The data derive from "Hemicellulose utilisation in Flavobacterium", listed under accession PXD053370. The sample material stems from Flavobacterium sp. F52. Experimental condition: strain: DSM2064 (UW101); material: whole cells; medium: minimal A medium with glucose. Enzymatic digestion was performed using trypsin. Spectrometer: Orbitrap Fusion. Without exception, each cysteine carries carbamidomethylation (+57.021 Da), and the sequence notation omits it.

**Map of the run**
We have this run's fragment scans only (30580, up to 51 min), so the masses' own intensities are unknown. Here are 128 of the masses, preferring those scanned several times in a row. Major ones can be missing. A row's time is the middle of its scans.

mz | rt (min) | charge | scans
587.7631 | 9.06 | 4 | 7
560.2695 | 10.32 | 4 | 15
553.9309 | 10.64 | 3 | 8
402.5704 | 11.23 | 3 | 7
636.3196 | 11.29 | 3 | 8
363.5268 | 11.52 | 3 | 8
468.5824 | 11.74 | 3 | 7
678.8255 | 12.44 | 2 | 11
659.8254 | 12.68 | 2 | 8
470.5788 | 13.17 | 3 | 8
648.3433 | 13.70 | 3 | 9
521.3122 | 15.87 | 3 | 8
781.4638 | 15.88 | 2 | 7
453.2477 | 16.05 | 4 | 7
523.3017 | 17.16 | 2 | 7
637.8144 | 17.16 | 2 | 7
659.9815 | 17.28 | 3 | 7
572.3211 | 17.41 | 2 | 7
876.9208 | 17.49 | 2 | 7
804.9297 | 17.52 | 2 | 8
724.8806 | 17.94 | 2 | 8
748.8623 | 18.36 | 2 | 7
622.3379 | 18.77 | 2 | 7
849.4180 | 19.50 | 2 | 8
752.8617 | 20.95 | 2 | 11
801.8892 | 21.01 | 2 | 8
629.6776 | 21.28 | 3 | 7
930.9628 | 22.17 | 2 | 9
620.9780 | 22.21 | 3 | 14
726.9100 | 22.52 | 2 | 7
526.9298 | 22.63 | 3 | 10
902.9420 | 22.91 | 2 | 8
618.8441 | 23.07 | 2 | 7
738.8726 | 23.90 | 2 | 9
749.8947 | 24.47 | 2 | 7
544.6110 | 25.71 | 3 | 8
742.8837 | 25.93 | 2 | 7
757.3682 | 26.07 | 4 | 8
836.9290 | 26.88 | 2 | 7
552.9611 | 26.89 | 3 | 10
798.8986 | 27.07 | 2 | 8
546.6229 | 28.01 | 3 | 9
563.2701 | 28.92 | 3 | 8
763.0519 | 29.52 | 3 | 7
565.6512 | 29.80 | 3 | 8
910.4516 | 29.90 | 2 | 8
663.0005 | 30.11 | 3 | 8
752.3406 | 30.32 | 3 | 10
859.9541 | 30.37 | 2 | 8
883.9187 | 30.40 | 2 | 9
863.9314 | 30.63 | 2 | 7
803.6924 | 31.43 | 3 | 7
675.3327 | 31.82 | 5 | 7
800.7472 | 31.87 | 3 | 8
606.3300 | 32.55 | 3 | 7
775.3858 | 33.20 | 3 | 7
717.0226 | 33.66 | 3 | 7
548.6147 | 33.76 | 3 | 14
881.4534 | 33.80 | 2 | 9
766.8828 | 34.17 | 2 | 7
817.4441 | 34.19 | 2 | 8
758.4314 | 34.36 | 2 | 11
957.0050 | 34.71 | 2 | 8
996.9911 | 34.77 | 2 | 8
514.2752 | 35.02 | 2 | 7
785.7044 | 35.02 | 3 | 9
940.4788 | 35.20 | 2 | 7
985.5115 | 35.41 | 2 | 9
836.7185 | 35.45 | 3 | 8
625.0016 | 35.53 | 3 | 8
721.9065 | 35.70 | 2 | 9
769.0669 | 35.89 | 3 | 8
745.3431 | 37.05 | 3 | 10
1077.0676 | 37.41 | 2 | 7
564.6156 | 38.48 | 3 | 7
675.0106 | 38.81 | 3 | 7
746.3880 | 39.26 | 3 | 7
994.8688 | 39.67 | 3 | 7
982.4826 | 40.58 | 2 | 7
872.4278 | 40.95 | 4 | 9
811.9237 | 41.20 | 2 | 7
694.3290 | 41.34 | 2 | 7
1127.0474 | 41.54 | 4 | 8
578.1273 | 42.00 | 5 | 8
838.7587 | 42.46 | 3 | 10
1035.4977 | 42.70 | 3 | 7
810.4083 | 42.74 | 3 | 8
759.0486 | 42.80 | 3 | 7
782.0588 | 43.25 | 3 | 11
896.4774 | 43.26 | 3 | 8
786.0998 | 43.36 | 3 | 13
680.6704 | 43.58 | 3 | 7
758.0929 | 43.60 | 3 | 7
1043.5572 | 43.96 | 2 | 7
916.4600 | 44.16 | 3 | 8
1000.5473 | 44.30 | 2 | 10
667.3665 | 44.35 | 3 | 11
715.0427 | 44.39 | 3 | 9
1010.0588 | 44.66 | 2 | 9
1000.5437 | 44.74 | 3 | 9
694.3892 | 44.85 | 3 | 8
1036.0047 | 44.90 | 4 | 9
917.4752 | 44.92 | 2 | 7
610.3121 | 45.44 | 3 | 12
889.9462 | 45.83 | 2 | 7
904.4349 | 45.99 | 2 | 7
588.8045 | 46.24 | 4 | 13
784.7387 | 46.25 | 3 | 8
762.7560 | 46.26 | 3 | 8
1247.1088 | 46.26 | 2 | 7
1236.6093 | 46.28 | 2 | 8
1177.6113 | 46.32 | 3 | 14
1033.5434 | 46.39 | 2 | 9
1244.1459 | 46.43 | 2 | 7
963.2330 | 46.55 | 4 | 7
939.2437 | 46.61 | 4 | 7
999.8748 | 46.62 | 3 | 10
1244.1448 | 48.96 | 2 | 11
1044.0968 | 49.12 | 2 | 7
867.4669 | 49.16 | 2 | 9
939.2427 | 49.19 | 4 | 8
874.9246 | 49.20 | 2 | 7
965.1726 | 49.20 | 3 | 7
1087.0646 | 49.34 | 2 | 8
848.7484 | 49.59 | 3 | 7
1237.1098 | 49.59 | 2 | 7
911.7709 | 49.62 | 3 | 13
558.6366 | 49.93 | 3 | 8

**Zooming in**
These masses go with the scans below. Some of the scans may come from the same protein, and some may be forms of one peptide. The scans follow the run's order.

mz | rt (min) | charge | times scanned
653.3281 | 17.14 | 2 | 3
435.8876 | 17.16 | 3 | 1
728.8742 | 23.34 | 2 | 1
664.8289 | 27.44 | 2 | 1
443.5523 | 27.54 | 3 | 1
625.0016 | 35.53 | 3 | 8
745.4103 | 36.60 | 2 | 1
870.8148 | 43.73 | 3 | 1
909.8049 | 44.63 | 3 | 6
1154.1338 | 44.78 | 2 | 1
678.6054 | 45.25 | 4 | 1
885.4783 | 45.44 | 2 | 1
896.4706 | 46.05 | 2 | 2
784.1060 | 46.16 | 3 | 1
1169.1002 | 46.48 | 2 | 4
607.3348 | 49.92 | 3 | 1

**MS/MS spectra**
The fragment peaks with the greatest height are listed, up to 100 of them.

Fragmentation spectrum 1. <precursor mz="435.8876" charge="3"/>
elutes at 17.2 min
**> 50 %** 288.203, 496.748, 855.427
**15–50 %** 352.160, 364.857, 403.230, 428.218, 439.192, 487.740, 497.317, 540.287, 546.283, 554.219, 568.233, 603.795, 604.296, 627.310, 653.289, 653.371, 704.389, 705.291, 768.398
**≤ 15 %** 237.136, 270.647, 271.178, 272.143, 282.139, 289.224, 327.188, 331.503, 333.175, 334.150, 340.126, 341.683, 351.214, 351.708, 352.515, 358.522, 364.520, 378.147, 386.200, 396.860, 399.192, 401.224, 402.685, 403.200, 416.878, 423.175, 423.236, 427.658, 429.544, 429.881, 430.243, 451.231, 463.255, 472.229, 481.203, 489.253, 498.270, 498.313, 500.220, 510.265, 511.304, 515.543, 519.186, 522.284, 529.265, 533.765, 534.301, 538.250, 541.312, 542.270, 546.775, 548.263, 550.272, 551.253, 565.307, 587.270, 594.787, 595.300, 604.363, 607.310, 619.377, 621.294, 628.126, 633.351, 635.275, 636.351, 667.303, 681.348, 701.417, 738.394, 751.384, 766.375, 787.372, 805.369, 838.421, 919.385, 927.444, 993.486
Top hit: VDVHSDLHDIR [0.99]
Source protein: FeS assembly protein SufD (NU08_0779, A0A444W2K3, Flavobacterium anhuiense)
Explained peaks:
  237.14 int(VH)
  270.65 y4^2+
  271.18 y2-17
  288.20 y2
  327.19 y5^2+
  331.50 y8^3+
  340.13 int(HSD)
  352.16 int(DVH)
  386.20 y3-17
  403.23 y3
  423.24 a4
  428.22 y7^2+
  429.88 precursor-18^3+
  439.19 int(DVHS)
  451.23 b4
  481.20 int(DLHD)
  487.74 y8-18^2+
  496.75 y8^2+
  540.29 y4
  546.28 y9^2+
  594.79 y10-18^2+
  603.80 y10^2+
  604.30 y10^2+ iso1
  635.28 b6-18
  636.35 y5-17
  653.29 b6
  653.37 y5
  766.38 b7
  768.40 y6
  855.43 y7

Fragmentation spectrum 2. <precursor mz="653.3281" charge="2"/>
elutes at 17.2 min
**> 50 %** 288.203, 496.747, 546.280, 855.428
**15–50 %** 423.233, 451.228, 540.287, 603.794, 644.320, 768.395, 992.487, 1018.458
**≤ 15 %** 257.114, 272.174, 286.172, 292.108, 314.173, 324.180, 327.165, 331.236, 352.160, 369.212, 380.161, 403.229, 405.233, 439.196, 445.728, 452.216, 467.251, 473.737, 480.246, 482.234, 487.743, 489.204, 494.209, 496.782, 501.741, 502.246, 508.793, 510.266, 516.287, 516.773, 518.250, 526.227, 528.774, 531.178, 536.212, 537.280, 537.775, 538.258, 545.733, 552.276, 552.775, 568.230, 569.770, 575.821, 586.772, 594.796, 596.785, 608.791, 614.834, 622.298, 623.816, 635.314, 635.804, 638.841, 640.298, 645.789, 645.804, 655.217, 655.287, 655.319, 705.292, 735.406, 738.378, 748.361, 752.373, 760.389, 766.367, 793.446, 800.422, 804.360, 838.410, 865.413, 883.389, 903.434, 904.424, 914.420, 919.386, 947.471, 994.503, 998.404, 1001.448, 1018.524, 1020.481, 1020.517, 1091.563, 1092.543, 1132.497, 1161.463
Same neutral mass as scan 1, in a different charge state and at about the same time. Shared peaks include scan 1's y2, y3, y4, y6, y7, y8^2+, y9^2+ and y10^2+.
Top hit: VDVHSDLHDIR [0.95]
Source protein: FeS assembly protein SufD (NU08_0779, A0A444W2K3, Flavobacterium anhuiense)
Explained peaks:
  286.17 a3
  288.20 y2
  314.17 b3
  352.16 int(DVH)
  403.23 y3
  423.23 a4
  451.23 b4
  452.22 b8^2+
  487.74 y8-18^2+
  496.75 y8^2+
  510.27 a5
  537.28 y9-18^2+
  537.78 y9-17^2+
  538.26 b5
  540.29 y4
  546.28 y9^2+
  594.80 y10-18^2+
  603.79 y10^2+
  644.32 precursor-18^2+
  738.38 a7
  748.36 b7-18
  766.37 b7
  768.40 y6
  838.41 y7-17
  855.43 y7
  903.43 b8
  992.49 y8
  1018.46 b9
  1091.56 y9

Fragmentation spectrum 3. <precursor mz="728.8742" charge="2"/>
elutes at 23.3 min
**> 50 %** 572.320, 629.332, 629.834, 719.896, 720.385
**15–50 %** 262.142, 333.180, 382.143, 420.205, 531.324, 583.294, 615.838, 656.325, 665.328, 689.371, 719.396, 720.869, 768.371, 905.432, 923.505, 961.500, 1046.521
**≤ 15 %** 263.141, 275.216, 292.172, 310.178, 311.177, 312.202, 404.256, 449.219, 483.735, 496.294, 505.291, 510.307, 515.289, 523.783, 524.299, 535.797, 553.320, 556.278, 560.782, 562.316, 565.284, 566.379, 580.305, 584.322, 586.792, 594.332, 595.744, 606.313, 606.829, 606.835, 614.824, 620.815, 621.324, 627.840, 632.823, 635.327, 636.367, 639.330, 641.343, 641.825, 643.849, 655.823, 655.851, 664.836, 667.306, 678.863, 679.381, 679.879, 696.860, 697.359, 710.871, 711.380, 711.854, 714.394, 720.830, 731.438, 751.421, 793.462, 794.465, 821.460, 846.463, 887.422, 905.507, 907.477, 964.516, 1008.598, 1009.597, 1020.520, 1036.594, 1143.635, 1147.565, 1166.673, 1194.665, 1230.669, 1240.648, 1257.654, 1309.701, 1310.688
Top hit: KYFLHEIDTYK [0.90]
Source protein: FeS assembly protein SufD (NU08_0779, A0A444W2K3, Flavobacterium anhuiense)
Explained peaks:
  310.18 y2
  565.28 b9-18^2+
  583.29 y9^2+
  621.32 y5-18
  639.33 y5
  655.82 b10^2+
  656.33 b10^2+ iso1
  689.37 b5
  768.37 y6
  887.42 y7-18
  905.43 y7
  1046.52 b8
  1147.57 b9

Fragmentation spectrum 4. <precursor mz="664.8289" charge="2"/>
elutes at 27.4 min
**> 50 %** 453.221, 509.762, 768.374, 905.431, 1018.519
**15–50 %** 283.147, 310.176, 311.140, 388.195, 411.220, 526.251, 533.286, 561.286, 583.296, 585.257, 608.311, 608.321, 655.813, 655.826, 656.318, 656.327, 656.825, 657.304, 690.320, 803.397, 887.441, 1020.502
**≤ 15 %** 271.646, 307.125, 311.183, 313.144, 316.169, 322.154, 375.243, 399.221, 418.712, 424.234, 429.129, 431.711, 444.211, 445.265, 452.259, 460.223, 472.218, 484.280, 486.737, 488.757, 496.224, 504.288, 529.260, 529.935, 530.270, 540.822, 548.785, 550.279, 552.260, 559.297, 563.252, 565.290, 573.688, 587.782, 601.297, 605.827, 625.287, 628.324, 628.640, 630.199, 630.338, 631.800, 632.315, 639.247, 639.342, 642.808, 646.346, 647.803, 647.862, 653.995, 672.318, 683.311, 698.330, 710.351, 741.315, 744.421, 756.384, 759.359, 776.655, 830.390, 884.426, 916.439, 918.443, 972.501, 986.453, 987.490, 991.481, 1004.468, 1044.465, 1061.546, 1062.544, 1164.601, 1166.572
Against scan 3, the neutral mass is about 128.09 Da lighter. The peaks in common include scan 3's y2, y5, y6, y7 and y9^2+. Moved by the same mass: scan 3's b5 to 561.29 (b4 here), b8 to 918.44 (b7 here).
Top hit: YFLHEIDTYK [0.99]
Source protein: FeS assembly protein SufD (NU08_0779, A0A444W2K3, Flavobacterium anhuiense)
Explained peaks:
  283.15 a2
  310.18 y2
  311.14 b2
  411.22 y3
  444.21 y7-18^2+
  453.22 y7^2+
  509.76 y8^2+
  526.25 y4
  533.29 a4
  561.29 b4
  583.30 y9^2+
  639.34 y5
  655.83 precursor-18^2+
  656.32 precursor-17^2+
  656.33 precursor-18^2+ iso1
  656.83 precursor-18^2+ iso2
  672.32 b5-18
  690.32 b5
  768.37 y6
  803.40 b6
  887.44 y7-18
  905.43 y7
  918.44 b7
  1018.52 y8

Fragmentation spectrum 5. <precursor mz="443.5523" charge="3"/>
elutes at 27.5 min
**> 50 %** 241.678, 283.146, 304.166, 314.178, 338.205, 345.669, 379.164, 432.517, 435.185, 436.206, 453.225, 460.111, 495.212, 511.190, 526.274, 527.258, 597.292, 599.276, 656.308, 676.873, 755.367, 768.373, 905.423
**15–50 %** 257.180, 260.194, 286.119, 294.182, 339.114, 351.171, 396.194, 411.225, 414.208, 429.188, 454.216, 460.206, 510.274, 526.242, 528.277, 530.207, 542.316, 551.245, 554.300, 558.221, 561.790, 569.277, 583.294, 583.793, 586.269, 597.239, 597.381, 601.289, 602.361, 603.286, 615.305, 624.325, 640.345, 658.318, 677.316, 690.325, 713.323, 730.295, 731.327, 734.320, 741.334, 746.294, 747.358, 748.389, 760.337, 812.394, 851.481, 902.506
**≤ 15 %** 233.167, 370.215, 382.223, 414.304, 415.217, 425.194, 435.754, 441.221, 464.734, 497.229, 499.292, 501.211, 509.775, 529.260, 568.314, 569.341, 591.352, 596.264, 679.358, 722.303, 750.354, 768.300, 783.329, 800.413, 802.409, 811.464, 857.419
Same neutral mass as scan 4, in a different charge state and at about the same time. Shared peaks include scan 4's b5, y3, y4, y6, y7, y7^2+ and y9^2+.
Top hit: YFLHEIDTYK [0.90]
Source protein: FeS assembly protein SufD (NU08_0779, A0A444W2K3, Flavobacterium anhuiense)
Explained peaks:
  283.15 a2
  345.67 b5^2+
  411.23 y3
  453.23 y7^2+
  526.24 y4
  583.29 y9^2+
  583.79 y9^2+ iso1
  690.33 b5
  750.35 y6-18
  768.37 y6
  905.42 y7

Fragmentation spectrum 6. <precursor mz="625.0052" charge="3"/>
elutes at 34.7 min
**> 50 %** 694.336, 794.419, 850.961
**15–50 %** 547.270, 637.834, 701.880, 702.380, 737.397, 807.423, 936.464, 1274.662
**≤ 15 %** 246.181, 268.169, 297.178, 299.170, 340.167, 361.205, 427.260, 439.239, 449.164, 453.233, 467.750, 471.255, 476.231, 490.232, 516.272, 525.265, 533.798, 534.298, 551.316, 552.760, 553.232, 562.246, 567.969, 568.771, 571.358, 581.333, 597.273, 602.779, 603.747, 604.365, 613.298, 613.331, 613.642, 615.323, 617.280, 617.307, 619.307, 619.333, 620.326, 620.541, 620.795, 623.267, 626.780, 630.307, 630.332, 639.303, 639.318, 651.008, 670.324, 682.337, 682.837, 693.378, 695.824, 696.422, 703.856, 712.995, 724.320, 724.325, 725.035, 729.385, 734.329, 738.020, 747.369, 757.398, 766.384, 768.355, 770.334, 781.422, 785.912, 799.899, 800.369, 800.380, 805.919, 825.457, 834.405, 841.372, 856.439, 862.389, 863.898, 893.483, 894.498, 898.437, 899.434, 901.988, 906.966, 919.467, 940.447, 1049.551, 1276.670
Top hit: ATINAKPQLEIFADDVK [0.99]
Source protein: FeS assembly protein SufD (NU08_0779, A0A444W2K3, Flavobacterium anhuiense)
Explained peaks:
  246.18 y2
  268.17 b3-18
  299.17 int(INA)
  361.21 y3
  449.16 int(FADD)
  471.26 b5
  476.23 y4
  516.27 y9-18^2+
  533.80 b10^2+
  534.30 b10^2+ iso1
  547.27 y5
  581.33 b6-18
  619.33 precursor-17^3+
  637.83 y11^2+
  694.34 y6
  701.88 y12^2+
  702.38 y12^2+ iso1
  737.40 y13^2+
  785.91 y14-17^2+
  794.42 y14^2+
  807.42 y7
  850.96 y15^2+
  936.46 y8
  1049.55 y9
  1274.66 y11

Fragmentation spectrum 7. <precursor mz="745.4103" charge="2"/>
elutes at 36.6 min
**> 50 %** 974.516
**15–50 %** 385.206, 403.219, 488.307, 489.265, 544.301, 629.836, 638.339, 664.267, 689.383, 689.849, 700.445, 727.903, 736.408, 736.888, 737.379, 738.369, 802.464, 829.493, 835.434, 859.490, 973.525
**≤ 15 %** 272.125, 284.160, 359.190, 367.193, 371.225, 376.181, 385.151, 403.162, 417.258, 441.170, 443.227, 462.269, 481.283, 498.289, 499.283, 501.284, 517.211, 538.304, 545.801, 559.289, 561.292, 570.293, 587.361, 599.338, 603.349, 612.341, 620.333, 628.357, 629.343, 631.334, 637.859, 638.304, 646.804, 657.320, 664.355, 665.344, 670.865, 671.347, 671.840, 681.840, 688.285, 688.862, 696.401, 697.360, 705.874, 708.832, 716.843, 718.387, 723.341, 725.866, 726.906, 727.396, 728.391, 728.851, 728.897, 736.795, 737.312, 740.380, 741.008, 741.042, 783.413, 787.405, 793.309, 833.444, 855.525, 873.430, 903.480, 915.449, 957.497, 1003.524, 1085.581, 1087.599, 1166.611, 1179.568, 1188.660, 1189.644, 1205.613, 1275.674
Top hit: LTSTLN[+0.9840]GISILNDK [0.99]
Source protein: FeS assembly protein SufD (NU08_0779, A0A444W2K3, Flavobacterium anhuiense)
Explained peaks:
  284.16 b3-18
  371.23 int(GISI)
  376.18 y3
  385.21 b4-18
  403.22 b4
  489.27 y4
  498.29 b5-18
  544.30 y10^2+
  629.34 y12-18^2+
  629.84 y12-17^2+
  631.33 b6
  638.34 y12^2+
  688.86 y13^2+
  689.38 y6
  736.41 precursor-18^2+
  736.89 precursor-17^2+
  783.41 b8-18
  802.46 y7
  859.49 y8
  957.50 y9-17
  974.52 y9
  1087.60 y10
  1188.66 y11
  1275.67 y12

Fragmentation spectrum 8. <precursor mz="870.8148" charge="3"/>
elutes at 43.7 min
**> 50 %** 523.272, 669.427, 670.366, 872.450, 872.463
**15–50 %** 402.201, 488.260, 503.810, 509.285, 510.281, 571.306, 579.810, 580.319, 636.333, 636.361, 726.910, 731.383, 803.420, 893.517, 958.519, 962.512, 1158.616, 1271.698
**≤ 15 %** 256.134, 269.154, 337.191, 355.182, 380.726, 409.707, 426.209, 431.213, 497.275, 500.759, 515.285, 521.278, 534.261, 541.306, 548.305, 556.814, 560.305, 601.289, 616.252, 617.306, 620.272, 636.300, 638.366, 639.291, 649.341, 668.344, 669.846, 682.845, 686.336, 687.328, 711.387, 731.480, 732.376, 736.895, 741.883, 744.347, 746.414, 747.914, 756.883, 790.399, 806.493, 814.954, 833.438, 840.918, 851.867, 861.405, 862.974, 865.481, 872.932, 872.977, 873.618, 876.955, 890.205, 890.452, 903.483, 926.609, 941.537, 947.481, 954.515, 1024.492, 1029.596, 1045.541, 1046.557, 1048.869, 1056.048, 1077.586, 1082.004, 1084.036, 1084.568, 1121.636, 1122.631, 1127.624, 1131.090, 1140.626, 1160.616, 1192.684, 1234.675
Top hit: FRQIADSVGAILFADISHPAGLIAK [0.99]
Source protein: Serine hydroxymethyltransferase (glyA, A0AAC9GLK1, Flavobacterium anhuiense)
Explained peaks:
  409.71 b7^2+
  503.81 y10^2+
  523.27 b10^2+
  571.31 b11-17^2+
  579.81 b11^2+
  636.36 b12^2+
  669.43 y7
  670.37 y13^2+
  726.91 y14^2+
  731.38 b6
  736.90 b14-17^2+
  806.49 y8
  893.52 y9
  962.51 b18-18^2+
  1045.54 b10
  1046.56 b20-18^2+
  1121.64 y11
  1122.63 y11 iso1
  1140.63 b22^2+
  1158.62 b11
  1192.68 y12
  1271.70 b12

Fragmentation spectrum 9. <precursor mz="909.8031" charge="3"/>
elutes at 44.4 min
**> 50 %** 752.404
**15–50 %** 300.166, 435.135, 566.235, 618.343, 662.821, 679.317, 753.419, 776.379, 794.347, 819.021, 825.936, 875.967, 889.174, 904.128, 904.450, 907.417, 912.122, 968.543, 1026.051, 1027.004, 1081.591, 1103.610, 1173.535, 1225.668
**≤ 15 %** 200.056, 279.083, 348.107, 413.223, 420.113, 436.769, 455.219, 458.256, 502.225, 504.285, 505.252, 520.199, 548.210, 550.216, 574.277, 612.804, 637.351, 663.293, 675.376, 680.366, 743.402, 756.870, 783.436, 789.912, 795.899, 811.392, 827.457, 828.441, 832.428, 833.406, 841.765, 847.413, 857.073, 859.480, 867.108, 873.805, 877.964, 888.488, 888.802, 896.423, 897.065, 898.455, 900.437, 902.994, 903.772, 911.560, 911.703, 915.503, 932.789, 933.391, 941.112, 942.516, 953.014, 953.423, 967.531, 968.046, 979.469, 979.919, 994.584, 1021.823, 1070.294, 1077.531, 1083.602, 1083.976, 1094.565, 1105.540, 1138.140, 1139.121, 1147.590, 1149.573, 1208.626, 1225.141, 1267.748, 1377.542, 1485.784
Top hit: M[+15.9949]MSSLLDLAVFPGNQGGPLMHIIAAK [0.50]; MM[+15.9949]SSLLDLAVFPGNQGGPLMHIIAAK [0.35]
Positional isomers that this scan does not fully resolve.
Source protein: Serine hydroxymethyltransferase (glyA, A0AAC9GLK1, Flavobacterium anhuiense)
Explained peaks, assuming the first:
  279.08 b2
  348.11 b3-18
  435.14 b4-18
  548.21 b5-18
  566.24 b5
  618.34 y12^2+
  675.38 y13^2+
  679.32 b6
  752.40 y15^2+
  794.35 b7
  825.94 y16^2+
  904.13 precursor-17^3+
  907.42 b8
  967.53 y19^2+
  1077.53 b10
  1081.59 y21^2+
  1138.14 y22^2+

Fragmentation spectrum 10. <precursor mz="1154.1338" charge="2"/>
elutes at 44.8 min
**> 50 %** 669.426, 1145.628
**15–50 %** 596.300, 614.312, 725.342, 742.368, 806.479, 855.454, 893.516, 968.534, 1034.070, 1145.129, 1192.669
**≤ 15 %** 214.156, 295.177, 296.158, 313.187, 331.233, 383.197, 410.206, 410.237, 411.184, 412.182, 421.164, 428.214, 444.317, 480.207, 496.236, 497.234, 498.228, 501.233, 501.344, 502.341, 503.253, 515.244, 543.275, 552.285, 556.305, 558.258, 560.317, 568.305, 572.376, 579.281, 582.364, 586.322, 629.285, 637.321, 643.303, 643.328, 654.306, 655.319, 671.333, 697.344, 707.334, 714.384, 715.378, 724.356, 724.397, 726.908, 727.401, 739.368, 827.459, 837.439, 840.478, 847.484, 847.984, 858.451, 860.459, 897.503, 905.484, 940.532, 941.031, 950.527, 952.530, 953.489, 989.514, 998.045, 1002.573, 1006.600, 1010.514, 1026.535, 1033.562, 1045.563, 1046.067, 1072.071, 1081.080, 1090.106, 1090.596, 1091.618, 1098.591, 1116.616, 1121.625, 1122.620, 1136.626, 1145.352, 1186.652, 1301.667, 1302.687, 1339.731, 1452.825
Against scan 8, this peptide measures about 303.17 Da lighter. The peaks in common include scan 8's y7, y8, y9, y11, y12 and y14^2+. Moved by the same mass: scan 8's b6 to 428.21 (b4 here), b10 to 742.37 (b8 here), b11 to 855.45 (b9 here), b12 to 968.53 (b10 here).
Top hit: QIADSVGAILFADISHPAGLIAK [0.99]
Source protein: Serine hydroxymethyltransferase (glyA, A0AAC9GLK1, Flavobacterium anhuiense)
Explained peaks:
  214.16 a2
  295.18 b3-18
  296.16 b3-17
  313.19 b3
  331.23 y3
  410.21 b4-18
  411.18 b4-17
  428.21 b4
  444.32 y4
  497.23 b5-18
  515.24 b5
  572.38 y6
  596.30 b6-18
  614.31 b6
  654.31 b7-17
  669.43 y7
  671.33 b7
  724.36 b8-18
  725.34 b8-17
  726.91 y14^2+
  742.37 b8
  806.48 y8
  827.46 a9
  837.44 b9-18
  847.48 y17^2+
  847.98 y17^2+ iso1
  855.45 b9
  893.52 y9
  940.53 y19^2+
  941.03 y19^2+ iso1
  950.53 b10-18
  968.53 b10
  998.05 y20^2+
  1006.60 y10
  1033.56 y21^2+
  1034.07 y21^2+ iso1
  1045.56 b21^2+
  1046.07 b21^2+ iso1
  1072.07 b22-18^2+
  1081.08 b22^2+
  1090.11 y22^2+
  1121.63 y11
  1122.62 y11 iso1
  1145.13 precursor-18^2+
  1145.63 precursor-17^2+
  1186.65 b12
  1192.67 y12
  1301.67 b13
  1339.73 y13
  1452.83 y14

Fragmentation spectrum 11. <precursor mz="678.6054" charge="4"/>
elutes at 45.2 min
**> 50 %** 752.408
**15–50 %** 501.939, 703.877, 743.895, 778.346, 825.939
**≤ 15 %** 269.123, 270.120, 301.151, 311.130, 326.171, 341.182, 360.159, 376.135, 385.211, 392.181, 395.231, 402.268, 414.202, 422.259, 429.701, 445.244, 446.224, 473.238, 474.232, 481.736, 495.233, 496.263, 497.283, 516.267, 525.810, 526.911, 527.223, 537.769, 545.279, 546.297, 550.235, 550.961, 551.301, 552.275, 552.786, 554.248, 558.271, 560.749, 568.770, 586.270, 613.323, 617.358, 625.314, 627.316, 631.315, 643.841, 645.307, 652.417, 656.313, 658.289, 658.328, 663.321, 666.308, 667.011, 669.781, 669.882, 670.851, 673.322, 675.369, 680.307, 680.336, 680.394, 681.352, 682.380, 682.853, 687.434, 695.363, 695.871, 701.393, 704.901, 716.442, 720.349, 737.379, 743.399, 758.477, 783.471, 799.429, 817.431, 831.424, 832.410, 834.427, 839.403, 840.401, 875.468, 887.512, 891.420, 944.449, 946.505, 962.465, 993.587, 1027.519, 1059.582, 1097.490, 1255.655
Top hit: MMSSLLDLAVFPGNQGGPLMHIIAAK [0.99]
Source protein: Serine hydroxymethyltransferase (glyA, A0AAC9GLK1, Flavobacterium anhuiense)
Explained peaks:
  269.12 int(PGN)
  402.27 y4
  501.94 y15^3+
  525.81 y10^2+
  550.24 b5
  550.96 y16^3+
  645.31 b6-18
  652.42 y6
  663.32 b6
  675.37 y13^2+
  695.36 y14-17^2+
  695.87 y14-17^2+ iso1
  703.88 y14^2+
  743.90 y15-17^2+
  752.41 y15^2+
  778.35 b7
  817.43 y16-17^2+
  825.94 y16^2+
  875.47 y17^2+
  891.42 b8
  944.45 b9-18
  962.47 b9
  993.59 y9

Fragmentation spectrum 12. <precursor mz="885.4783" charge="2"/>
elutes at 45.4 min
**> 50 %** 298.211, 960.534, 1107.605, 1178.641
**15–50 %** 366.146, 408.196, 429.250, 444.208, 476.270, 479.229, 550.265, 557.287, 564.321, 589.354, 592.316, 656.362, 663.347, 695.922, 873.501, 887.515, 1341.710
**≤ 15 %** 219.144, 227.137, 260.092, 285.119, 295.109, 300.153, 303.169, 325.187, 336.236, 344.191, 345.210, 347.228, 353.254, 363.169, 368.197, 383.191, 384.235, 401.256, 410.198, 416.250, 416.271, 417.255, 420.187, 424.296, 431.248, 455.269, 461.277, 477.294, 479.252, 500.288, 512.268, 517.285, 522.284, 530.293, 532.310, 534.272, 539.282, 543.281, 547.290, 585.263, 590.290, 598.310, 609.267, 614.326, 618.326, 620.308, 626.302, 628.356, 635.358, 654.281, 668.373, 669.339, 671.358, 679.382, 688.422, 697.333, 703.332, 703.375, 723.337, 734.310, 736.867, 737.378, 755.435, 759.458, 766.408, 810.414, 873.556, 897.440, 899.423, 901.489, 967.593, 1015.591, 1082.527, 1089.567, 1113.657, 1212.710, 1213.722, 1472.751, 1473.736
Top hit: ALLMYAFSNAVIESIK [0.99]
Source protein: FeS assembly protein SufD (NU08_0779, A0A444W2K3, Flavobacterium anhuiense)
Explained peaks:
  295.11 int(MY)
  298.21 b3
  347.23 y3
  366.15 int(MYA)
  401.26 a4
  408.20 int(LMY)
  420.19 int(AFSN)
  429.25 b4
  476.27 y4
  479.23 int(LMYA)
  564.32 a5
  589.35 y5
  592.32 b5
  635.36 a6
  663.35 b6
  671.36 y12^2+
  688.42 y6
  736.87 y13^2+
  759.46 y7
  810.41 b7
  873.50 y8
  897.44 b8
  960.53 y9
  1082.53 b10
  1107.61 y10
  1178.64 y11
  1341.71 y12
  1472.75 y13

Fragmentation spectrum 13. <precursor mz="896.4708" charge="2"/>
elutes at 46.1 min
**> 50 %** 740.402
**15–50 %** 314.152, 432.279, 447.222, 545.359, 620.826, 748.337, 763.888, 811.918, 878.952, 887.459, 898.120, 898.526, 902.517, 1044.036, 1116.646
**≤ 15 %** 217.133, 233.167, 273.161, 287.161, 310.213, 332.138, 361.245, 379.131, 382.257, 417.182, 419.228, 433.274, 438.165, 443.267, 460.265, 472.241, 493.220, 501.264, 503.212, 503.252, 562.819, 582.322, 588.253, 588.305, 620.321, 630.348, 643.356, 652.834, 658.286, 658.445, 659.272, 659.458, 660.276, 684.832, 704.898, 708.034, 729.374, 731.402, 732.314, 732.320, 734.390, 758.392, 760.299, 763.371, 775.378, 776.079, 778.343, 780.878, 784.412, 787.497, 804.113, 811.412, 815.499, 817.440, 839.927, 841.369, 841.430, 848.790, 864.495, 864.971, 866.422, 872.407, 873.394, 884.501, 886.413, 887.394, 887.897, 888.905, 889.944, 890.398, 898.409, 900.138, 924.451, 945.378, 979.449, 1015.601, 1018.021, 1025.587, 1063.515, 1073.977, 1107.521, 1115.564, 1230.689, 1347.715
Top hit: LGFEDNTIDELIATLK [0.99]
Explained peaks:
  361.25 y3
  419.23 a4
  432.28 y4
  447.22 b4
  545.36 y5
  658.29 b6-18
  658.45 y6
  659.27 b6-17
  729.37 y13-17^2+
  787.50 y7
  811.41 y14^2+
  811.92 y14^2+ iso1
  839.93 y15^2+
  872.41 b8-18
  873.39 b8-17
  884.50 y8-18
  887.46 precursor-18^2+
  902.52 y8
  1015.60 y9
  1116.65 y10
  1230.69 y11

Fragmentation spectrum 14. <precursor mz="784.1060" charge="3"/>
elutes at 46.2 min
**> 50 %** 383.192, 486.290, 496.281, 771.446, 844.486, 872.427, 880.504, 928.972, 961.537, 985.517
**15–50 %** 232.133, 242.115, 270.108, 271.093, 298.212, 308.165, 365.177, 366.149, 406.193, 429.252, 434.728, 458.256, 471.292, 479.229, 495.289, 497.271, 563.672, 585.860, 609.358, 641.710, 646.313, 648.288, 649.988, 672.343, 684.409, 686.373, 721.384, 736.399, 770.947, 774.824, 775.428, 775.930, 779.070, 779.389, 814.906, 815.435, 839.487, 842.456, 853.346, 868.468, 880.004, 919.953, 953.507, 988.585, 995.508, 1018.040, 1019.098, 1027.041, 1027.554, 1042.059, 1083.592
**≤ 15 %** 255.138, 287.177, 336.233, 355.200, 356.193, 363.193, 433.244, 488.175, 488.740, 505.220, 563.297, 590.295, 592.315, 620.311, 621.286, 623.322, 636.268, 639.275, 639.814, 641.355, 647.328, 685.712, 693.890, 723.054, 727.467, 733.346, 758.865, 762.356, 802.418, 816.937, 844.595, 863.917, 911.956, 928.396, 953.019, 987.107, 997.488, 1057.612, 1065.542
Relative to scan 12, the neutral mass is about 580.35 Da heavier. Shared peaks include scan 12's b3, b4 and b5. Shifted by that mass, divided by the ion's charge: scan 12's y12^2+ to 961.54 (y17^2+ here), y13^2+ to 1027.04 (y18^2+ here).
Top hit: ALLMYAFSNAVIESIKIPELK [0.90]
Source protein: FeS assembly protein SufD (NU08_0779, A0A444W2K3, Flavobacterium anhuiense)
Explained peaks:
  298.21 b3
  366.15 int(MYA)
  429.25 b4
  479.23 int(LMYA)
  486.29 y4
  592.32 b5
  727.47 y6
  770.95 y14^2+
  844.49 y15^2+
  880.00 y16^2+
  953.02 y17-17^2+
  961.54 y17^2+
  1018.04 y18-18^2+
  1027.04 y18^2+
  1083.59 y19^2+

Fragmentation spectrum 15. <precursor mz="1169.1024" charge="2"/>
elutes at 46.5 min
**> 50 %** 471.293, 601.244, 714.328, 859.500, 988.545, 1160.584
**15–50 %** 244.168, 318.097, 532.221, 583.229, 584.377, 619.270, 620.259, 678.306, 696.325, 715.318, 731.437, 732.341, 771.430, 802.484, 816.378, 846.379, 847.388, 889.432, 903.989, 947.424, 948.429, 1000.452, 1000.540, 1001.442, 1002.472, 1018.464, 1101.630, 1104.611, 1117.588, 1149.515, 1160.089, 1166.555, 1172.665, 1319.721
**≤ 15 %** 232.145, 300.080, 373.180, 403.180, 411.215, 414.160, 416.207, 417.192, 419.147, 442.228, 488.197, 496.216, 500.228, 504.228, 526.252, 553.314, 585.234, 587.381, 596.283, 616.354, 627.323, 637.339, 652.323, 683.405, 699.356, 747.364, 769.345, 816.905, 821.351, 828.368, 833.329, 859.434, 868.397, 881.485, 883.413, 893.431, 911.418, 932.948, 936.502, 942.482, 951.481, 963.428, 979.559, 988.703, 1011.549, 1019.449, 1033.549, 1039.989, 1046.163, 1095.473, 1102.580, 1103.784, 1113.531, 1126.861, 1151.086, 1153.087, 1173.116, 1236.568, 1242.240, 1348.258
Top hit: DDSLTSLNTAFAIEGAFINIPK [0.99]
Source protein: FeS assembly protein SufD (NU08_0779, A0A444W2K3, Flavobacterium anhuiense)
Explained peaks:
  244.17 y2
  300.08 b3-18
  318.10 b3
  471.29 y4
  504.23 a5
  532.22 b5
  584.38 y5
  601.24 b6-18
  714.33 b7-18
  731.44 y6
  732.34 b7
  802.48 y7
  828.37 b8-18
  846.38 b8
  859.50 y8
  947.42 b9
  948.43 b9 iso1
  988.55 y9
  1000.45 b10-18
  1001.44 b10-17
  1018.46 b10
  1101.63 y10
  1102.58 y21-18^2+
  1160.09 precursor-18^2+
  1160.58 precursor-17^2+
  1172.67 y11
  1236.57 b12
  1319.72 y12

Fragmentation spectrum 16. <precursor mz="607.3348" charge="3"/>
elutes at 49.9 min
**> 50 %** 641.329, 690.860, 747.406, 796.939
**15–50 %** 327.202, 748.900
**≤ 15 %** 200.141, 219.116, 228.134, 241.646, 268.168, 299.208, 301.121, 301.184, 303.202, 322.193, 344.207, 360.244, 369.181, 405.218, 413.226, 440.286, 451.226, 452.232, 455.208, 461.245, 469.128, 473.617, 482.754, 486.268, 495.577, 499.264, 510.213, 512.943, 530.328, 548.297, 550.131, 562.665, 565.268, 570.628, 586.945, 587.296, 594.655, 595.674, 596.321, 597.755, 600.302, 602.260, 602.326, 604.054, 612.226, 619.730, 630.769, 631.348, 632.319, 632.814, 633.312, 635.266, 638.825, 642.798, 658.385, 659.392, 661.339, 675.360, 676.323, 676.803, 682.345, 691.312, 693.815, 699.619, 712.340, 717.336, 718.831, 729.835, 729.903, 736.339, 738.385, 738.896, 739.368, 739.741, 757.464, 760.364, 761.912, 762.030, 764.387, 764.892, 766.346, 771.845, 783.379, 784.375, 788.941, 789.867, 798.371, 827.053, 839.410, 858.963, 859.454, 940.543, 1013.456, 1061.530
Top hit: NLVIVGENSHVQIIER [0.99]
Source protein: FeS assembly protein SufD (NU08_0779, A0A444W2K3, Flavobacterium anhuiense)
Explained peaks:
  200.14 a2
  228.13 b2
  299.21 a3
  327.20 b3
  440.29 b4
  530.33 y4
  548.30 y9^2+
  632.32 y11-18^2+
  632.81 y11-17^2+
  633.31 y11-17^2+ iso1
  641.33 y11^2+
  658.39 y5
  682.35 y12-17^2+
  690.86 y12^2+
  738.90 y13-17^2+
  747.41 y13^2+
  796.94 y14^2+
Another precursor seems to contribute: KLDVLSGLNVAFGGEFR, charge 3, m/z 607.99; its peaks: y3 451.23, y5 565.27, y6 712.34, y7 783.38, b9 940.54

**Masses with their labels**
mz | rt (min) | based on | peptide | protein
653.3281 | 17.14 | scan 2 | VDVHSDLHDIR | FeS assembly protein SufD (A0A444W2K3)
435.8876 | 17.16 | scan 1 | VDVHSDLHDIR | FeS assembly protein SufD (A0A444W2K3)
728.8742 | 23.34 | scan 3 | KYFLHEIDTYK | FeS assembly protein SufD (A0A444W2K3)
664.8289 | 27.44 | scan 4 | YFLHEIDTYK | FeS assembly protein SufD (A0A444W2K3)
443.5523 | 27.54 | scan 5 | YFLHEIDTYK | FeS assembly protein SufD (A0A444W2K3)
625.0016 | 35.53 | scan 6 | ATINAKPQLEIFADDVK | FeS assembly protein SufD (A0A444W2K3)
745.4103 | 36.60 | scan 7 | LTSTLN[+0.9840]GISILNDK | FeS assembly protein SufD (A0A444W2K3)
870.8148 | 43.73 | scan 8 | FRQIADSVGAILFADISHPAGLIAK | glyA
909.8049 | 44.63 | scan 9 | M[+15.9949]MSSLLDLAVFPGNQGGPLMHIIAAK (site uncertain) | glyA
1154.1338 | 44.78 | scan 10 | QIADSVGAILFADISHPAGLIAK | glyA
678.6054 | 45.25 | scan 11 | MMSSLLDLAVFPGNQGGPLMHIIAAK | glyA
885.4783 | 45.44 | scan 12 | ALLMYAFSNAVIESIK | FeS assembly protein SufD (A0A444W2K3)
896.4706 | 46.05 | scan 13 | LGFEDNTIDELIATLK | -
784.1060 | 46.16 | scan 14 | ALLMYAFSNAVIESIKIPELK | FeS assembly protein SufD (A0A444W2K3)
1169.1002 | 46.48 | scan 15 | DDSLTSLNTAFAIEGAFINIPK | FeS assembly protein SufD (A0A444W2K3)
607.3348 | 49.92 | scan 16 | NLVIVGENSHVQIIER | FeS assembly protein SufD (A0A444W2K3)

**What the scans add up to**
- Scans 1, 2, 3, 4, 5, 6, 7, 12, 14, 15 and 16: 9 peptides of FeS assembly protein SufD (NU08_0779, A0A444W2K3, Flavobacterium anhuiense). These scans cover residues 18-28, 78-88, 137-158, 185-200, 278-291, 353-369 and 399-419 of its 438 residues.
- Scans 8, 9, 10 and 11: 3 peptides of Serine hydroxymethyltransferase (glyA, A0AAC9GLK1, Flavobacterium anhuiense). These scans cover residues 179-203 and 253-278 of its 424 residues.